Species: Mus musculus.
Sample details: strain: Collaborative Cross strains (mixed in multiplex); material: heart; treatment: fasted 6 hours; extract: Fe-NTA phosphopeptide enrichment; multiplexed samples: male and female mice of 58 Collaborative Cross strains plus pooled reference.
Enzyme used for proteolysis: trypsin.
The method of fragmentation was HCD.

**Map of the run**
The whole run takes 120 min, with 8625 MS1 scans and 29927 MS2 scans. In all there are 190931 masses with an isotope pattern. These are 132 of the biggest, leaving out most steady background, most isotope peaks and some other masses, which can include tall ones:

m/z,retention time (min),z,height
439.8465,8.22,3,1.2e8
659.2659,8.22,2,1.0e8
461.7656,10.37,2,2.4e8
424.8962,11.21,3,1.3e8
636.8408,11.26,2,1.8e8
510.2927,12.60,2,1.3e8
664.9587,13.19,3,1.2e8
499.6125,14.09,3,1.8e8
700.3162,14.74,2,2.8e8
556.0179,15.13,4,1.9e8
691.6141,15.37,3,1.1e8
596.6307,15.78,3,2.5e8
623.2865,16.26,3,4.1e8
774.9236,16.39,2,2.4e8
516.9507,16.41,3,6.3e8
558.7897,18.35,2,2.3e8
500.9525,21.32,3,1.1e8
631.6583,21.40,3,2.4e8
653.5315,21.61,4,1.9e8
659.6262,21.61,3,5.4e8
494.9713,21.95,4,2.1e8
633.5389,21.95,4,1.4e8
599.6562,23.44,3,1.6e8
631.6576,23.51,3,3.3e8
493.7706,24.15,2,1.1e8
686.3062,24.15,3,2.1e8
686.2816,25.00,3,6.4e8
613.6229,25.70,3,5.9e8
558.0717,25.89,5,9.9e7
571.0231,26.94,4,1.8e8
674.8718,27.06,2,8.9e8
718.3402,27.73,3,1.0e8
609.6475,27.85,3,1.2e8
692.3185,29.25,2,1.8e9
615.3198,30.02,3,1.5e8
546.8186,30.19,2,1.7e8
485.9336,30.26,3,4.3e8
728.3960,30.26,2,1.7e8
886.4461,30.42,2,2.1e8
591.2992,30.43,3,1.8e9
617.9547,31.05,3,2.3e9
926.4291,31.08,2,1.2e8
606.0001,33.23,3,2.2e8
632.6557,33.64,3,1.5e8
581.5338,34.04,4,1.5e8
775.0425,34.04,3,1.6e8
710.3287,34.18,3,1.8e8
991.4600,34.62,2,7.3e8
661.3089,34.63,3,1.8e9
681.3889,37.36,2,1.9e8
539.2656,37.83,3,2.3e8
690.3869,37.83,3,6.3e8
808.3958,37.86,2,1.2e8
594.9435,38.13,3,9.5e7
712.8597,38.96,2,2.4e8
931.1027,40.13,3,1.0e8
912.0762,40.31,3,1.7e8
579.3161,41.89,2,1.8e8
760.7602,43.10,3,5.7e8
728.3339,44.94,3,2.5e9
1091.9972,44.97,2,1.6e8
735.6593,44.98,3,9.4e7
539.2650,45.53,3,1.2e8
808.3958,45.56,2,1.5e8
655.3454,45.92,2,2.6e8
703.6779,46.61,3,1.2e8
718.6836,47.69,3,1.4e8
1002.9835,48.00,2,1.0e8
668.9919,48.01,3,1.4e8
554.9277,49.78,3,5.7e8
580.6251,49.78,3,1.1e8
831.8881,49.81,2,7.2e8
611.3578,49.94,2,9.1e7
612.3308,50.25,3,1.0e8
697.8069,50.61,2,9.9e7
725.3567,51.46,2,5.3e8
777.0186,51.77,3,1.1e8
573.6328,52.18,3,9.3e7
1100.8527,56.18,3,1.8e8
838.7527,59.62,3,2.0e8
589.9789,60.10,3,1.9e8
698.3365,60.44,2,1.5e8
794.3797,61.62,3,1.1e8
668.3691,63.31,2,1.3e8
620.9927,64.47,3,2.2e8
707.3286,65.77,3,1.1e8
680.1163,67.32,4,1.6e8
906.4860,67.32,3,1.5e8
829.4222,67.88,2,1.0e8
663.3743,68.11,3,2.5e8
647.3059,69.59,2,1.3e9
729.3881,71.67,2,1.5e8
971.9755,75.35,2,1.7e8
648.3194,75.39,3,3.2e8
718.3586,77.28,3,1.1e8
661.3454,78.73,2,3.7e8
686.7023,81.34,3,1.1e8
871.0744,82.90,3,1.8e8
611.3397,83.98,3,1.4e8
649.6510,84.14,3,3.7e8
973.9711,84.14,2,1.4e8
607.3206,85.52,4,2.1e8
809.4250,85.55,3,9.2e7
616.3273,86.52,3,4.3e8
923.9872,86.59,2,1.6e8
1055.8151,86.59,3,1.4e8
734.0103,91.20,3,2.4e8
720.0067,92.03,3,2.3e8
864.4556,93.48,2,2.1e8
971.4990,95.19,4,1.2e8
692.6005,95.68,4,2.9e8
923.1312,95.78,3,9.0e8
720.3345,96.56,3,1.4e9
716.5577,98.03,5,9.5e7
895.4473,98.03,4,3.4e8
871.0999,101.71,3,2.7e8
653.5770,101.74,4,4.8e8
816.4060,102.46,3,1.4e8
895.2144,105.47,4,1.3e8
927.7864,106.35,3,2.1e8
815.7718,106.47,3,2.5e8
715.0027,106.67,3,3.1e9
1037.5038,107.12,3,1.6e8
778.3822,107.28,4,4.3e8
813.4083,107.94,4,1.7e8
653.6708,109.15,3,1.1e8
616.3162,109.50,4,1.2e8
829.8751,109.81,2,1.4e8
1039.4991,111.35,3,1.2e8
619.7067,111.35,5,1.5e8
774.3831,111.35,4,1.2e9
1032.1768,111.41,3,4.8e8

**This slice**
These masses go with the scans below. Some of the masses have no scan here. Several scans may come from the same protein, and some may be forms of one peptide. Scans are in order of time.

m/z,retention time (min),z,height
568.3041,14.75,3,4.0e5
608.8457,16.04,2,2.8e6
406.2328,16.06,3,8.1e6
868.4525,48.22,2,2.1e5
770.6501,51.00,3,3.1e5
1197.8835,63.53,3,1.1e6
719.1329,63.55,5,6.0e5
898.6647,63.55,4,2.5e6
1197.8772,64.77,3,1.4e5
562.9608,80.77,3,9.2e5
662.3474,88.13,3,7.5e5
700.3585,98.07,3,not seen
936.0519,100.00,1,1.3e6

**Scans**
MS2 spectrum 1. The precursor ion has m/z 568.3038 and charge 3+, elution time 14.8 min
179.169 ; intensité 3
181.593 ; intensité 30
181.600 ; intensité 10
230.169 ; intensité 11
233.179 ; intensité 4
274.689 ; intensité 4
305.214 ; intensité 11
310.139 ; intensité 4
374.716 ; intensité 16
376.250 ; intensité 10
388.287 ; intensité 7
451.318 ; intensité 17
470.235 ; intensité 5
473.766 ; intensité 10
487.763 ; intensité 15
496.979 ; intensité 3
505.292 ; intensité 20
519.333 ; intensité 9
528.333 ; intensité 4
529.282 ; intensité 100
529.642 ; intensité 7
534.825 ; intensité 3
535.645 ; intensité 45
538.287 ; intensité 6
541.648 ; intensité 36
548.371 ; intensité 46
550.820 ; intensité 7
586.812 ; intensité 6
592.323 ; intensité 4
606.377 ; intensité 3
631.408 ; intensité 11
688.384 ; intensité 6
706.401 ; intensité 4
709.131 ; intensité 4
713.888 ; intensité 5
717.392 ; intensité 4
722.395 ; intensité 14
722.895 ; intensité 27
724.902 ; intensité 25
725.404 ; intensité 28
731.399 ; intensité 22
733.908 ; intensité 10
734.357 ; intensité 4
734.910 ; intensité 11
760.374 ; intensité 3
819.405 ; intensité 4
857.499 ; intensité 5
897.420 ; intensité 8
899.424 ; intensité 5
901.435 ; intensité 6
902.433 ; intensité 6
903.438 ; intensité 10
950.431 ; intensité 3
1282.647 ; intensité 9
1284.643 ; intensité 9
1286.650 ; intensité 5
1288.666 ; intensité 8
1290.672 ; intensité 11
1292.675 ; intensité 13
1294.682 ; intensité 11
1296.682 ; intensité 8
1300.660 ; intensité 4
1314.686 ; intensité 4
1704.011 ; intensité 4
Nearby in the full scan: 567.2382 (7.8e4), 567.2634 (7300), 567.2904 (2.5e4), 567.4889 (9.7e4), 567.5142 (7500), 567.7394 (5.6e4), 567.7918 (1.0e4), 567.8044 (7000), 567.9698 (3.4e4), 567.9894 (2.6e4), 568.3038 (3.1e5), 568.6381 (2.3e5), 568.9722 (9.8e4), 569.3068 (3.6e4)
Peptide candidates:
  (+304.21)-AESRPET(+79.97)PK(+304.21) [99%]
From: Nipped-B-like protein (Nipbl, Q6KCD5)
What each peak is: 274.689 is y2++; 305.214 is cleaved tag; 374.716 is b4++; 376.250 is b1; 451.318 is y1; 470.235 is ESRP internal; 487.763 is b6++; 505.292 is b2; 529.282 is b7-H3PO4++; 535.645 is parent-H3PO4+++; 548.371 is y2; 550.820 is y7-H3PO4++; 592.323 is b3; 631.408 is y3-H3PO4; 731.399 is b4-NH3; 857.499 is y5-H3PO4

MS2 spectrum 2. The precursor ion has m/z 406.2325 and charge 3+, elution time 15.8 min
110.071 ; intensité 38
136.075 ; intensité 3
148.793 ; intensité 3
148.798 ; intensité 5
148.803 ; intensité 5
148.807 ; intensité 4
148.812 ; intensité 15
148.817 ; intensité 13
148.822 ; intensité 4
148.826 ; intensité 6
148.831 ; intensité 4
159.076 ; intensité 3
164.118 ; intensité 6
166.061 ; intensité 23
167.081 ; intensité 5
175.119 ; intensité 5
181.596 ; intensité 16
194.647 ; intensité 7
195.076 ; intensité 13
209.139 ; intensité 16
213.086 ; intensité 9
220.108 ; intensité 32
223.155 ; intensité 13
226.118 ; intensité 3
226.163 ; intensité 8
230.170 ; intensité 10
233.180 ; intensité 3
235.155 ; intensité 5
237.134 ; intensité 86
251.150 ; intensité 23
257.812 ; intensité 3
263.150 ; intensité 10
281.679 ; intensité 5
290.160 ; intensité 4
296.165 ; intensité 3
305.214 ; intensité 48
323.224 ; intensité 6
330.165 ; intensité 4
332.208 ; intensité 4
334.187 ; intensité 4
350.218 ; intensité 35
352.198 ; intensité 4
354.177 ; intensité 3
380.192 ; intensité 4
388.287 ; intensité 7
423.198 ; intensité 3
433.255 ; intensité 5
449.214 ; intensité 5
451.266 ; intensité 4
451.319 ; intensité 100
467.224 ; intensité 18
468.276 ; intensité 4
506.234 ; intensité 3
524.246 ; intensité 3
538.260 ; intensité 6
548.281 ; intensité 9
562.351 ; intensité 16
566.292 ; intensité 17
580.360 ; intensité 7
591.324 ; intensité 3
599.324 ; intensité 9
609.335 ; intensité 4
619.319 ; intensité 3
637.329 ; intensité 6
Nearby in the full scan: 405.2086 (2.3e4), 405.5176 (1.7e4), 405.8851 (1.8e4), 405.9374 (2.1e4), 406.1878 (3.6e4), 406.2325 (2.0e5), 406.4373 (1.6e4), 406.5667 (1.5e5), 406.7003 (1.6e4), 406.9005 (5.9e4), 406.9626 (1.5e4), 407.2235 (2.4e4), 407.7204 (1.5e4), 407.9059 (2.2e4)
Peptide candidates:
  (+42.01)-AAVQAPGEK(+304.21) [80%]
From: UbiA prenyltransferase domain-containing protein 1 (Ubiad1, Q9DC60), if the peptide is right
What each peak is: 167.081 is b2-H2O; 226.163 is y1++; 281.679 is y2-H2O++; 305.214 is cleaved tag; 451.319 is y1; 562.351 is y2-H2O; 580.360 is y2; 609.335 is a7; 619.319 is b7-H2O; 637.329 is b7

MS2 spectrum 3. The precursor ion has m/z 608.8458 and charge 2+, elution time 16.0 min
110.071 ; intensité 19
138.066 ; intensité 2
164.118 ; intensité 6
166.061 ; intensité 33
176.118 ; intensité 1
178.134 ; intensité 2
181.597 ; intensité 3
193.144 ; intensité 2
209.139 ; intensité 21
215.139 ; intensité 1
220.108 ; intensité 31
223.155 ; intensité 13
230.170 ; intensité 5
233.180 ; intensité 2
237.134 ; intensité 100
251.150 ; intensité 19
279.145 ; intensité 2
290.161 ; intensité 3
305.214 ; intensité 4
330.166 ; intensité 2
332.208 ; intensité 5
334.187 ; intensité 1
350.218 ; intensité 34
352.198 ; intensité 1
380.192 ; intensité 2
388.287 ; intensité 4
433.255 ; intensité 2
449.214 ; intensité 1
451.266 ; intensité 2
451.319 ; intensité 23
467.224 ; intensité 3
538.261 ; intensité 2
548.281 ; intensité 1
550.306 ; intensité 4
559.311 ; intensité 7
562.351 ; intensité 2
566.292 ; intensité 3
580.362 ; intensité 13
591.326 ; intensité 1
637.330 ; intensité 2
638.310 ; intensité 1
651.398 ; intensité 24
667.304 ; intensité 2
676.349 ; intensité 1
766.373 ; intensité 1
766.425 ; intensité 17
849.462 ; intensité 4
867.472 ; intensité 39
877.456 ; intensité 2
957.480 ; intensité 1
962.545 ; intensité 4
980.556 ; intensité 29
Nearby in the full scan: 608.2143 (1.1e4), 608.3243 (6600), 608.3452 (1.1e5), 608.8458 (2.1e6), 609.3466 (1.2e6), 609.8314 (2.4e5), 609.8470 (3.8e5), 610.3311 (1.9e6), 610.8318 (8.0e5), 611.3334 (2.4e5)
Peptide candidates:
  (+42.01)-AAVQAPGEK(+304.21) [90%]
From: UbiA prenyltransferase domain-containing protein 1 (Ubiad1, Q9DC60)
What each peak is: 305.214 is cleaved tag; 451.319 is y1; 562.351 is y2-H2O; 580.362 is y2; 637.330 is b7; 766.373 is b8

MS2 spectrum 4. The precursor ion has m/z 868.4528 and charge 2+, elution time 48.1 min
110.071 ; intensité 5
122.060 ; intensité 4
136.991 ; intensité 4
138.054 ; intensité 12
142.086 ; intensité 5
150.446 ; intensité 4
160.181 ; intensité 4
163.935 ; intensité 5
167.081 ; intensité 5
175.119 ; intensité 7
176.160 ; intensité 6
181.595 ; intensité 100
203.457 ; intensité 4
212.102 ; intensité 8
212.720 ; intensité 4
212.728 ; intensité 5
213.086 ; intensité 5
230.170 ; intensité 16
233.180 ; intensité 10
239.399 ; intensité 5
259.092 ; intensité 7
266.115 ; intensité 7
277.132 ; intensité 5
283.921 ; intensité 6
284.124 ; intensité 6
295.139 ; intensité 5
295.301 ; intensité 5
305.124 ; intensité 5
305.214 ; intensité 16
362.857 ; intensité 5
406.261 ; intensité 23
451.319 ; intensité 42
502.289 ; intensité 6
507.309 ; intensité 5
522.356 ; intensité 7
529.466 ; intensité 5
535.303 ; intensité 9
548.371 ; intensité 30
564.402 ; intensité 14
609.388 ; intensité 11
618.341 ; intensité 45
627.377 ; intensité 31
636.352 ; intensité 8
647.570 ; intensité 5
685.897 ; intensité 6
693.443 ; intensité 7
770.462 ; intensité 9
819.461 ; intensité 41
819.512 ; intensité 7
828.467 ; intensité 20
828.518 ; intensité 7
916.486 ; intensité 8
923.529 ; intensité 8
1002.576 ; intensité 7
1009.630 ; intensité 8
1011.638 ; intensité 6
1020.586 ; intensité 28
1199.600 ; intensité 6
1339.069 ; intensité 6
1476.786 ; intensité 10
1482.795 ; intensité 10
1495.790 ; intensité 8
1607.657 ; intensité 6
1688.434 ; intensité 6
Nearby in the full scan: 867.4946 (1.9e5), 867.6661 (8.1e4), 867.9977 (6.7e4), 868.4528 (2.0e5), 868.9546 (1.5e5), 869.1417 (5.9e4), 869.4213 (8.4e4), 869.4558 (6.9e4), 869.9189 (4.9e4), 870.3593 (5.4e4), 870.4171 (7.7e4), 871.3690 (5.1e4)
Peptide candidates:
  (+304.21)-TET(+79.97)PTEELK(+304.21) [99%]
From: Nipped-B-like protein (Nipbl, Q6KCD5)
What each peak is: 305.214 is cleaved tag; 406.261 is b1; 451.319 is y1; 502.289 is y6-NH3++; 507.309 is a2; 535.303 is b2; 564.402 is y2; 618.341 is b3-H3PO4; 693.443 is y3; 819.461 is parent-H3PO4++; 923.529 is y5; 1002.576 is y6-H2O; 1020.586 is y6

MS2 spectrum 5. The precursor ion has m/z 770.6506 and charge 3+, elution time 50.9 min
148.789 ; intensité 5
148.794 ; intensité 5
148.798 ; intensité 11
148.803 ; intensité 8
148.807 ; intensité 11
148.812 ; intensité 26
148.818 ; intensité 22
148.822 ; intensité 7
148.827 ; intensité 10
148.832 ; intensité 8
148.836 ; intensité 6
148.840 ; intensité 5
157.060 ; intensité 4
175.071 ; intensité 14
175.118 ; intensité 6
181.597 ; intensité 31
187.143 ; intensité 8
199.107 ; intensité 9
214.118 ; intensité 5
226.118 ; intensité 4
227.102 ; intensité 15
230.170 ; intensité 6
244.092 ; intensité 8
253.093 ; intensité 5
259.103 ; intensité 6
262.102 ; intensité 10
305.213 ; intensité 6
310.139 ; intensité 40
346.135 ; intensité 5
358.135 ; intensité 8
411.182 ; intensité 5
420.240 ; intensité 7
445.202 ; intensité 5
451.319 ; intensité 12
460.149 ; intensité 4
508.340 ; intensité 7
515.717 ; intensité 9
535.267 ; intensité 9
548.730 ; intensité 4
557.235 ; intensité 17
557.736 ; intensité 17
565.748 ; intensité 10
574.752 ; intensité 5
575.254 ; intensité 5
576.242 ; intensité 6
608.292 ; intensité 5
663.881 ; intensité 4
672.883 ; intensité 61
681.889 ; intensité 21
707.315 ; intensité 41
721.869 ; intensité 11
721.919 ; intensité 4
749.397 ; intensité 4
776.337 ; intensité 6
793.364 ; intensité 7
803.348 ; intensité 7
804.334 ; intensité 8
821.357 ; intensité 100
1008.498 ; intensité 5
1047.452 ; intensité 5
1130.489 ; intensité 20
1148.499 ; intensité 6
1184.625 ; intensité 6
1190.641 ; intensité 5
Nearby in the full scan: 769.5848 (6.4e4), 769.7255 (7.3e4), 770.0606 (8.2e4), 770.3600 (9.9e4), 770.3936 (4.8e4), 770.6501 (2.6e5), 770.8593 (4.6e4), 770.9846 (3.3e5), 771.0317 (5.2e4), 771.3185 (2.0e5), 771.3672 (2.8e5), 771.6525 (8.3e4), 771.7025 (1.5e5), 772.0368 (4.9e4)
Peptide candidates:
  (+304.21)-DDGDNPETIMSSGNVNSS(+79.97)S [40%]
  (+304.21)-DDGDNPETIMSSGNVNS(+79.97)SS [20%]
  (+304.21)-DDGDNPETIMS(+79.97)SGNVNSSS [10%]
  (+304.21)-DDGDNPETIMSS(+79.97)GNVNSSS [10%]
Localization is not certain.
From: Sphingosine 1-phosphate receptor 1 (S1pr1, O08530), if the peptide is right
What each peak is, assuming the first: 175.071 is y2-H3PO4; 259.103 is SGN internal; 262.102 is y3-H3PO4; 305.213 is cleaved tag; 346.135 is SSGN internal; 420.240 is b1; 535.267 is b2; 707.315 is b4; 793.364 is a5; 803.348 is b5-H2O; 804.334 is b5-NH3; 821.357 is b5; 1047.452 is b7; 1130.489 is b8-H2O; 1148.499 is b8

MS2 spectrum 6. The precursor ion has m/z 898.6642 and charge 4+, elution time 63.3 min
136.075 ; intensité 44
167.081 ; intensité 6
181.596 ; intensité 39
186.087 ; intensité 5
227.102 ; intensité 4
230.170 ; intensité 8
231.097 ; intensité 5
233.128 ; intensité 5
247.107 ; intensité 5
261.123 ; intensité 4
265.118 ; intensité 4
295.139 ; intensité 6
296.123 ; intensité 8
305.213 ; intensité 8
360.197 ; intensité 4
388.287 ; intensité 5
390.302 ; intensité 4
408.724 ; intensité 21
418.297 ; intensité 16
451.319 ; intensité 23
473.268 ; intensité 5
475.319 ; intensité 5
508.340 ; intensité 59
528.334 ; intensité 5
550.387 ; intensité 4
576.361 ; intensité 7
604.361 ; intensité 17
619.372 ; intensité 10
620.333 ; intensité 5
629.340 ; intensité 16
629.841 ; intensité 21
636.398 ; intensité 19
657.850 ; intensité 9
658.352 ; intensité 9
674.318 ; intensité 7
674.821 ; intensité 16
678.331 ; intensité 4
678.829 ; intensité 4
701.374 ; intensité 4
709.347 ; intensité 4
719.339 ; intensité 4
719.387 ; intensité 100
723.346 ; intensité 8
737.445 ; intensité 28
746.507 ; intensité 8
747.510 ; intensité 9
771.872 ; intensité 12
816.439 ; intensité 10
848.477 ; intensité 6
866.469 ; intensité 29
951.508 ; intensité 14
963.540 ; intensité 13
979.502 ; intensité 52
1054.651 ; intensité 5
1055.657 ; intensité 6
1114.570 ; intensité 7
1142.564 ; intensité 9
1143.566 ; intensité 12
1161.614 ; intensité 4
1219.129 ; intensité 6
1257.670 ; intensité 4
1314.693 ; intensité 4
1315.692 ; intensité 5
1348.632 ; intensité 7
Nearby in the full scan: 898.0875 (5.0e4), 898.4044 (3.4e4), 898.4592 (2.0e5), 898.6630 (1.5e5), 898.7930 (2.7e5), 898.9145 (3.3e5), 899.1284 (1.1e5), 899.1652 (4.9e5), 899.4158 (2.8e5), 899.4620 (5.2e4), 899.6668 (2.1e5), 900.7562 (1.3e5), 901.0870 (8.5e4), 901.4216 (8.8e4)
Peptide candidates:
  (+304.21)-LGEDPYYTENGGGQGYSSGPGAS(+79.97)PETQGK(+304.21) [99%]
From: Hematopoietic progenitor cell antigen CD34 (Cd34, Q64314)
What each peak is: 136.075 is immonium Y; 186.087 is GQ internal; 227.102 is PE internal; 231.097 is TE internal; 233.128 is PY-CO internal; 247.107 is YT-H2O internal; 261.123 is PY internal; 265.118 is YT internal; 305.213 is cleaved tag; 390.302 is a1; 418.297 is b1; 451.319 is y1; 473.268 is y6-H2O++; 475.319 is b2; 508.340 is y2; 576.361 is a3; 604.361 is b3; 619.372 is y3-NH3; 629.340 is y10-H3PO4++; 629.841 is y10-H3PO4++ isotope; 636.398 is y3; 657.850 is y11-H3PO4++; 658.352 is y11-H3PO4++ isotope; 678.331 is y10++; 678.829 is y10++ isotope; 701.374 is b4-H2O; 719.387 is b4; 737.445 is y4; 816.439 is b5; 848.477 is y5-H2O; 951.508 is a6; 963.540 is y6; 979.502 is b6; 1114.570 is a7; 1142.564 is b7; 1143.566 is b7 isotope; 1257.670 is y10-H3PO4; 1314.693 is y11-H3PO4; 1315.692 is y11-H3PO4 isotope

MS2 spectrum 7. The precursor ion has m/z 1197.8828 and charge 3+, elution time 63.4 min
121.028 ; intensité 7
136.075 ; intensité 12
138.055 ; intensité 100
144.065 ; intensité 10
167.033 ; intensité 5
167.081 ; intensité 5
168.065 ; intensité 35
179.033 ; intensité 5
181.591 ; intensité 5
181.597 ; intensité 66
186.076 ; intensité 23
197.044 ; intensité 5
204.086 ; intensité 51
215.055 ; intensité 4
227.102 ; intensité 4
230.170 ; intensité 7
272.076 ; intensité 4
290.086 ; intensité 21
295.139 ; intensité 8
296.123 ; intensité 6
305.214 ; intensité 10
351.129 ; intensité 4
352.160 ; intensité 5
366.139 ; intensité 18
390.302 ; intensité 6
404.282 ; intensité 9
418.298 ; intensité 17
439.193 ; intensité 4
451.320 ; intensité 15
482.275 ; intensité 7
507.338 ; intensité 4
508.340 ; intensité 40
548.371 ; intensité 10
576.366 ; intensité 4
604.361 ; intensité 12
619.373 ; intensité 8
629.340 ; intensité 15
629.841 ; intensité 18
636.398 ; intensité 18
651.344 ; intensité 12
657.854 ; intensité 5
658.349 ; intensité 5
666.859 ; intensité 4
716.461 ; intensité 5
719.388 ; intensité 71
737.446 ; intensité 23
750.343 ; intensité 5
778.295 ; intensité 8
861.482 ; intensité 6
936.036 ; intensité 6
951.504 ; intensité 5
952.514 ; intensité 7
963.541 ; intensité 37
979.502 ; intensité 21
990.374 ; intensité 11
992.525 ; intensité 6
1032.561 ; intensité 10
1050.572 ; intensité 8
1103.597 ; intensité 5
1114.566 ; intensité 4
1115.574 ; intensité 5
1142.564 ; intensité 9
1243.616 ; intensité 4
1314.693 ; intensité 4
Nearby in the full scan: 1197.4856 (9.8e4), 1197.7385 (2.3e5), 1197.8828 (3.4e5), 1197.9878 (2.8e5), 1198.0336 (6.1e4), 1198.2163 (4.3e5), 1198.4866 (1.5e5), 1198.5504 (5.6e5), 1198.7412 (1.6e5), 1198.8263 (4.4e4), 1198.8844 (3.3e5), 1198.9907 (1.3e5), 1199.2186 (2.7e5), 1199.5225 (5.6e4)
The same neutral mass as scan 6, in a different charge state and at about the same time. The peaks in common include that scan's b4, b6, b7, y1, y2, y3, y4 and y6.
Peptide candidates:
  (+304.21)-LGEDPYYTENGGGQGYSSGPGAS(+79.97)PETQGK(+304.21) [98%]
From: Hematopoietic progenitor cell antigen CD34 (Cd34, Q64314)
What each peak is: 136.075 is immonium Y; 305.214 is cleaved tag; 390.302 is a1; 418.298 is b1; 451.320 is y1; 482.275 is y6++; 508.340 is y2; 576.366 is a3; 604.361 is b3; 619.373 is y3-NH3; 629.340 is y10-H3PO4++; 629.841 is y10-H3PO4++ isotope; 636.398 is y3; 657.854 is y11-H3PO4++; 719.388 is b4; 737.446 is y4; 951.504 is a6; 963.541 is y6; 979.502 is b6; 1032.561 is y7-H3PO4; 1103.597 is y8-H3PO4; 1114.566 is a7; 1115.574 is a7 isotope; 1142.564 is b7; 1243.616 is b8; 1314.693 is y11-H3PO4

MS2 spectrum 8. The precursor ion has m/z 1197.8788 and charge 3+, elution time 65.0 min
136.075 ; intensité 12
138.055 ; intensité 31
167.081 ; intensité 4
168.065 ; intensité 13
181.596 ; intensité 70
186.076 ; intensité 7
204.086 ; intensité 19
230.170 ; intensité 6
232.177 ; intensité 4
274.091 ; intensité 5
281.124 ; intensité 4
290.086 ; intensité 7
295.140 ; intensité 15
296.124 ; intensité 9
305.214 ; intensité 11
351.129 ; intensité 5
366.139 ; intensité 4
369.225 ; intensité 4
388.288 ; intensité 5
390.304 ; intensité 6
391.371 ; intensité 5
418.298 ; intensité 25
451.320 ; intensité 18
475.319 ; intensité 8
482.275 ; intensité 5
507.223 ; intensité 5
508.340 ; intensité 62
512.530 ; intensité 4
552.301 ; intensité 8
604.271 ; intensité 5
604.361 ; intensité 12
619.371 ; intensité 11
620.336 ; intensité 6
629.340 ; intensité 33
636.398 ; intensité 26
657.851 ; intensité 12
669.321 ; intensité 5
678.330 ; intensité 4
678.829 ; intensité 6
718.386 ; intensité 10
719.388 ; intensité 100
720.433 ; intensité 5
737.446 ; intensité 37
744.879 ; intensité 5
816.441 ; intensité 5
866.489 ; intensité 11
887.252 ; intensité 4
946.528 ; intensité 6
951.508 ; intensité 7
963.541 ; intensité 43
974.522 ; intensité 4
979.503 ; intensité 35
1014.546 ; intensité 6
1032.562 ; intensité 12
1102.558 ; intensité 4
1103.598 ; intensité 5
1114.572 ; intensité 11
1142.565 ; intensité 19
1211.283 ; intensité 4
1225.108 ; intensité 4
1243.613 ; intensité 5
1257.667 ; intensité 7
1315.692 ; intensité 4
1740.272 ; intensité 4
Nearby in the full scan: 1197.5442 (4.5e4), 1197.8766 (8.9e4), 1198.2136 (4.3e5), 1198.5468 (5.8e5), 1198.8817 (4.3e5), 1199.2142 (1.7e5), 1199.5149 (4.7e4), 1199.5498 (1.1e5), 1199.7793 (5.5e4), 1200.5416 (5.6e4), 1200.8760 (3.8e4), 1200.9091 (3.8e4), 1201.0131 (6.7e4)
The same precursor as scan 7, but 2 min later. Shared peaks include scan 7's b7, b8, y1, y2, y3, y4, y6 and y6++.
Peptide candidates:
  (+304.21)-LGEDPYYTENGGGQGYSSGPGAS(+79.97)PETQGK(+304.21) [99%]
From: Hematopoietic progenitor cell antigen CD34 (Cd34, Q64314)
What each peak is: 136.075 is immonium Y; 305.214 is cleaved tag; 369.225 is y4++; 390.304 is a1; 418.298 is b1; 451.320 is y1; 475.319 is b2; 482.275 is y6++; 508.340 is y2; 552.301 is y8-H3PO4++; 604.361 is b3; 619.371 is y3-NH3; 629.340 is y10-H3PO4++; 636.398 is y3; 657.851 is y11-H3PO4++; 669.321 is y10-H2O++; 678.330 is y10++; 678.829 is y10++ isotope; 719.388 is b4; 737.446 is y4; 744.879 is y13-H3PO4++; 816.441 is b5; 866.489 is y5; 951.508 is a6; 963.541 is y6; 979.503 is b6; 1032.562 is y7-H3PO4; 1103.598 is y8-H3PO4; 1114.572 is a7; 1142.565 is b7; 1243.613 is b8; 1257.667 is y10-H3PO4

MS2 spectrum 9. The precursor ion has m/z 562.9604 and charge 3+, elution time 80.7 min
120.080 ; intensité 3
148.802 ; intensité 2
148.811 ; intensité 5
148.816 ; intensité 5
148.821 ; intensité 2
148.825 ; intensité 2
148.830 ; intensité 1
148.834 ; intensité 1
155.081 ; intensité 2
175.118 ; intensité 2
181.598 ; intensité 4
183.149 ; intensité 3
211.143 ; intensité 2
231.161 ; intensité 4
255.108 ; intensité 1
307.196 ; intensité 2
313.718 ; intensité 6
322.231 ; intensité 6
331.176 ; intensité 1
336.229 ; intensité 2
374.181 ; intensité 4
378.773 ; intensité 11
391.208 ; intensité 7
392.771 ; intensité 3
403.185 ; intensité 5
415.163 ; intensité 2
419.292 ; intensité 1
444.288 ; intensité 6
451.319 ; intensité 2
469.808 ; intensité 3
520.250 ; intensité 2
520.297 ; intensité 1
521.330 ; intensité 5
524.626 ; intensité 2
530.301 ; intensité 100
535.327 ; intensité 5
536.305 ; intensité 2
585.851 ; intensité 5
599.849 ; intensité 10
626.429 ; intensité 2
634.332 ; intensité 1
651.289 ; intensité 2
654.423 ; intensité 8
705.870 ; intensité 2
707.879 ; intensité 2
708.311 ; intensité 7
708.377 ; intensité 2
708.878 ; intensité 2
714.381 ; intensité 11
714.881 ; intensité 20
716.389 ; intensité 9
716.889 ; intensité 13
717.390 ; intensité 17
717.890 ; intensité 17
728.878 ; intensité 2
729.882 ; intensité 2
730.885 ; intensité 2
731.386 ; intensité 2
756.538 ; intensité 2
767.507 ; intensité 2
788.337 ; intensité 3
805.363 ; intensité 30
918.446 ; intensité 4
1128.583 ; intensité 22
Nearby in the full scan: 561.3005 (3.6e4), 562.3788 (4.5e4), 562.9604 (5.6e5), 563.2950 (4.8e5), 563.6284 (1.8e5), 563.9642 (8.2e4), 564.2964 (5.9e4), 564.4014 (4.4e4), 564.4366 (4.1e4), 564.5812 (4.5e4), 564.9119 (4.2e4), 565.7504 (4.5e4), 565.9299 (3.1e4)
Peptide candidates:
  (+304.21)-RPIIPGMEFS(+79.97)R [99%]
From: Sphingosine 1-phosphate receptor 1 (S1pr1, O08530)
What each peak is: 120.080 is immonium F; 155.081 is PG internal; 175.118 is y1; 183.149 is PI-CO internal; 211.143 is PI internal; 231.161 is b1++; 336.229 is b3++; 391.208 is y3-H3PO4; 392.771 is b4++; 403.185 is y7-H3PO4++; 415.163 is PGME internal; 469.808 is b6++; 520.250 is y4-H3PO4; 530.301 is parent-H3PO4+++; 535.327 is b7++; 599.849 is b8++; 651.289 is y5-H3PO4; 654.423 is b3-NH3; 708.311 is y6-H3PO4; 767.507 is b4-NH3; 805.363 is y7-H3PO4; 918.446 is y8-H3PO4; 1128.583 is y10-H3PO4

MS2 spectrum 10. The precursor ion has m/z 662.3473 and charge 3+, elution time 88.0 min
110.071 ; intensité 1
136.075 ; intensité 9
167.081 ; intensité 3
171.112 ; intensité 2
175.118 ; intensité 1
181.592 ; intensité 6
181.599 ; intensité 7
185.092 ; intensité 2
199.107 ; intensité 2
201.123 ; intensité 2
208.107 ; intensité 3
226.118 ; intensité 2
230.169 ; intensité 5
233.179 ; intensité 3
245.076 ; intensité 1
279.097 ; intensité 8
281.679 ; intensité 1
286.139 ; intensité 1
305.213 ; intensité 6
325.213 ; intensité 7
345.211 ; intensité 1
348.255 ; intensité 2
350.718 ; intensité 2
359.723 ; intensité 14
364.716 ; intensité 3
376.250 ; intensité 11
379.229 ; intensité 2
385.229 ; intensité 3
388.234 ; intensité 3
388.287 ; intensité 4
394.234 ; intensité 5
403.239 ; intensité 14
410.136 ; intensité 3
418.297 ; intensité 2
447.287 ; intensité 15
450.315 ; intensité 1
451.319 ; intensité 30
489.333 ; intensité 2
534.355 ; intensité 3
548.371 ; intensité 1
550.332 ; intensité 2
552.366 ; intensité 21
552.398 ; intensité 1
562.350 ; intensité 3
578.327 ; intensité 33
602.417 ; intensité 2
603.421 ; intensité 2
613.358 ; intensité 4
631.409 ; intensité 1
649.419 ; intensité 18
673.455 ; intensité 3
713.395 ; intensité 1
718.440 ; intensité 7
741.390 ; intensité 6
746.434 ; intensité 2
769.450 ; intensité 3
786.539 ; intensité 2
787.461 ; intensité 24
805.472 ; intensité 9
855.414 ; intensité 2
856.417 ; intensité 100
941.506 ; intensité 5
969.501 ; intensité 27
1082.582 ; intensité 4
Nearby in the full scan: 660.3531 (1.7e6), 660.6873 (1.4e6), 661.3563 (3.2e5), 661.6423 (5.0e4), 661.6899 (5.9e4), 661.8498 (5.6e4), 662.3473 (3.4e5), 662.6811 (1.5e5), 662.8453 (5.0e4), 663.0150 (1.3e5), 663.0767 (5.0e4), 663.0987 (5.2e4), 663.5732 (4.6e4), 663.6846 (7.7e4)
Peptide candidates:
  (+304.21)-AAMYDIISS(+79.97)PTK(+304.21) [98%]
From: Nipped-B-like protein (Nipbl, Q6KCD5)
What each peak is: 136.075 is immonium Y; 171.112 is PT-CO internal; 199.107 is PT internal; 201.123 is IS internal; 279.097 is YD internal; 305.213 is cleaved tag; 325.213 is y3++; 348.255 is a1; 359.723 is y4-H3PO4++; 376.250 is b1; 403.239 is y5-H3PO4++; 410.136 is MYD internal; 447.287 is b2; 451.319 is y1; 534.355 is y2-H2O; 550.332 is a3; 552.366 is y2; 578.327 is b3; 631.409 is y3-H2O; 649.419 is y3; 713.395 is a4; 718.440 is y4-H3PO4; 741.390 is b4; 805.472 is y5-H3PO4; 856.417 is b5; 941.506 is a6; 969.501 is b6; 1082.582 is b7

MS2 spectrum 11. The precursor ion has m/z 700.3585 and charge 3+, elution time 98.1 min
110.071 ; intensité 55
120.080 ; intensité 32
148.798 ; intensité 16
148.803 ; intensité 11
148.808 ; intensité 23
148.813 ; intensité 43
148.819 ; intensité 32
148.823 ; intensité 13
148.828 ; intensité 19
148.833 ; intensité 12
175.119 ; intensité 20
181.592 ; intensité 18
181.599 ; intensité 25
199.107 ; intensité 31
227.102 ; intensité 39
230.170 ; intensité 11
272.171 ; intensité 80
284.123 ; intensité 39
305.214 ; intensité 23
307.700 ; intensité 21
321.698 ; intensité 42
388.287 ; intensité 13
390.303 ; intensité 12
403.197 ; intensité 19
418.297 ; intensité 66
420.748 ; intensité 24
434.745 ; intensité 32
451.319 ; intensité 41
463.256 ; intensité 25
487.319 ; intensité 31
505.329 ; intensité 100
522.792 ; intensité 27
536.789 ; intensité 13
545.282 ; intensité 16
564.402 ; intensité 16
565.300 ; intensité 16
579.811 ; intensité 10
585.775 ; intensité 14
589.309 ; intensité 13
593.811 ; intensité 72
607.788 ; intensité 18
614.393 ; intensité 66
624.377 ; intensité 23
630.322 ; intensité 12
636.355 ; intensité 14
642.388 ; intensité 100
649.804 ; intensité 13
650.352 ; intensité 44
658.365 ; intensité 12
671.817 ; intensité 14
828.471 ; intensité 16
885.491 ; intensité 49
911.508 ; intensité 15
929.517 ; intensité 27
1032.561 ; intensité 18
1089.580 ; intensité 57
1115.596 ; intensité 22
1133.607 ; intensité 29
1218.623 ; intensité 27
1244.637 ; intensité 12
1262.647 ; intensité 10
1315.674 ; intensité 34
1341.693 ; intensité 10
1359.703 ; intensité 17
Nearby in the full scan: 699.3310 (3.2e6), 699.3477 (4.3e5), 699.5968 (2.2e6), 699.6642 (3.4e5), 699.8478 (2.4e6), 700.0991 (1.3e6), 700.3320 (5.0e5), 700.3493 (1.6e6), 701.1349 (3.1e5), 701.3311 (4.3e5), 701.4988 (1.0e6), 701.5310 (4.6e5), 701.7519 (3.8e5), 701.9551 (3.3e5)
Peptide candidates:
  (+304.21)-LSHPEGFGGLIFTS(+79.97)PR [90%]
  (+304.21)-LSHPEGFGGLIFT(+79.97)SPR [5%]
Localization is not certain.
From: Uroporphyrinogen-III synthase (Uros, P51163)
What each peak is, assuming the first: 110.071 is immonium H; 120.080 is immonium F; 175.119 is y1; 199.107 is PE-CO internal; 227.102 is PE internal; 272.171 is y2; 284.123 is PEG internal; 305.214 is cleaved tag; 321.698 is b3++; 390.303 is a1; 418.297 is b1; 434.745 is b5++; 463.256 is b6++; 487.319 is b2-H2O; 505.329 is b2; 536.789 is b7++; 565.300 is b8++; 589.309 is y5-H3PO4; 593.811 is b9++; 607.788 is y11-NH3++; 614.393 is a3; 624.377 is b3-H2O; 642.388 is b3; 650.352 is b10++; 671.817 is y12-H2O++; 929.517 is y9-H3PO4; 1133.607 is y11-H3PO4; 1262.647 is y12-H3PO4; 1359.703 is y13-H3PO4

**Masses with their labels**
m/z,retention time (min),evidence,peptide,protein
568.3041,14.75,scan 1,(+304.21)-AESRPET(+79.97)PK(+304.21),Nipbl
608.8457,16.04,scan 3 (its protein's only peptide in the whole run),(+42.01)-AAVQAPGEK(+304.21),Ubiad1 (rests on one peptide)
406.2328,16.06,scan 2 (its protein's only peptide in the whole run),(+42.01)-AAVQAPGEK(+304.21) (uncertain),"Ubiad1, if the peptide is right (rests on one peptide)"
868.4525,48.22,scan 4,(+304.21)-TET(+79.97)PTEELK(+304.21),Nipbl
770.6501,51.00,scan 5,(+304.21)-DDGDNPETIMSSGNVNSS(+79.97)S (only a guess),"S1pr1, if the peptide is right"
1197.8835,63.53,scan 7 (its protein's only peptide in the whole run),(+304.21)-LGEDPYYTENGGGQGYSSGPGAS(+79.97)PETQGK(+304.21),Cd34 (rests on one peptide)
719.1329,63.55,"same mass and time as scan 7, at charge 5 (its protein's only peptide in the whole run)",(+304.21)-LGEDPYYTENGGGQGYSSGPGAS(+79.97)PETQGK(+304.21),Cd34 (rests on one peptide)
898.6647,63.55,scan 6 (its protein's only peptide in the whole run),(+304.21)-LGEDPYYTENGGGQGYSSGPGAS(+79.97)PETQGK(+304.21),Cd34 (rests on one peptide)
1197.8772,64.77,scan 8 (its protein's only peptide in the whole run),(+304.21)-LGEDPYYTENGGGQGYSSGPGAS(+79.97)PETQGK(+304.21),Cd34 (rests on one peptide)
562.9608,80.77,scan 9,(+304.21)-RPIIPGMEFS(+79.97)R,S1pr1
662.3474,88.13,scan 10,(+304.21)-AAMYDIISS(+79.97)PTK(+304.21),Nipbl
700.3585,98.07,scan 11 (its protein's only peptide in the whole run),(+304.21)-LSHPEGFGGLIFTS(+79.97)PR (site uncertain),Uros (rests on one peptide)
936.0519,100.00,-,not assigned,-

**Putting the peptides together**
- Scans 1, 4 and 10: 3 peptides of Nipped-B-like protein (Nipbl, Q6KCD5). These scans cover residues 342-353, 644-652 and 707-715 of its 2798 residues.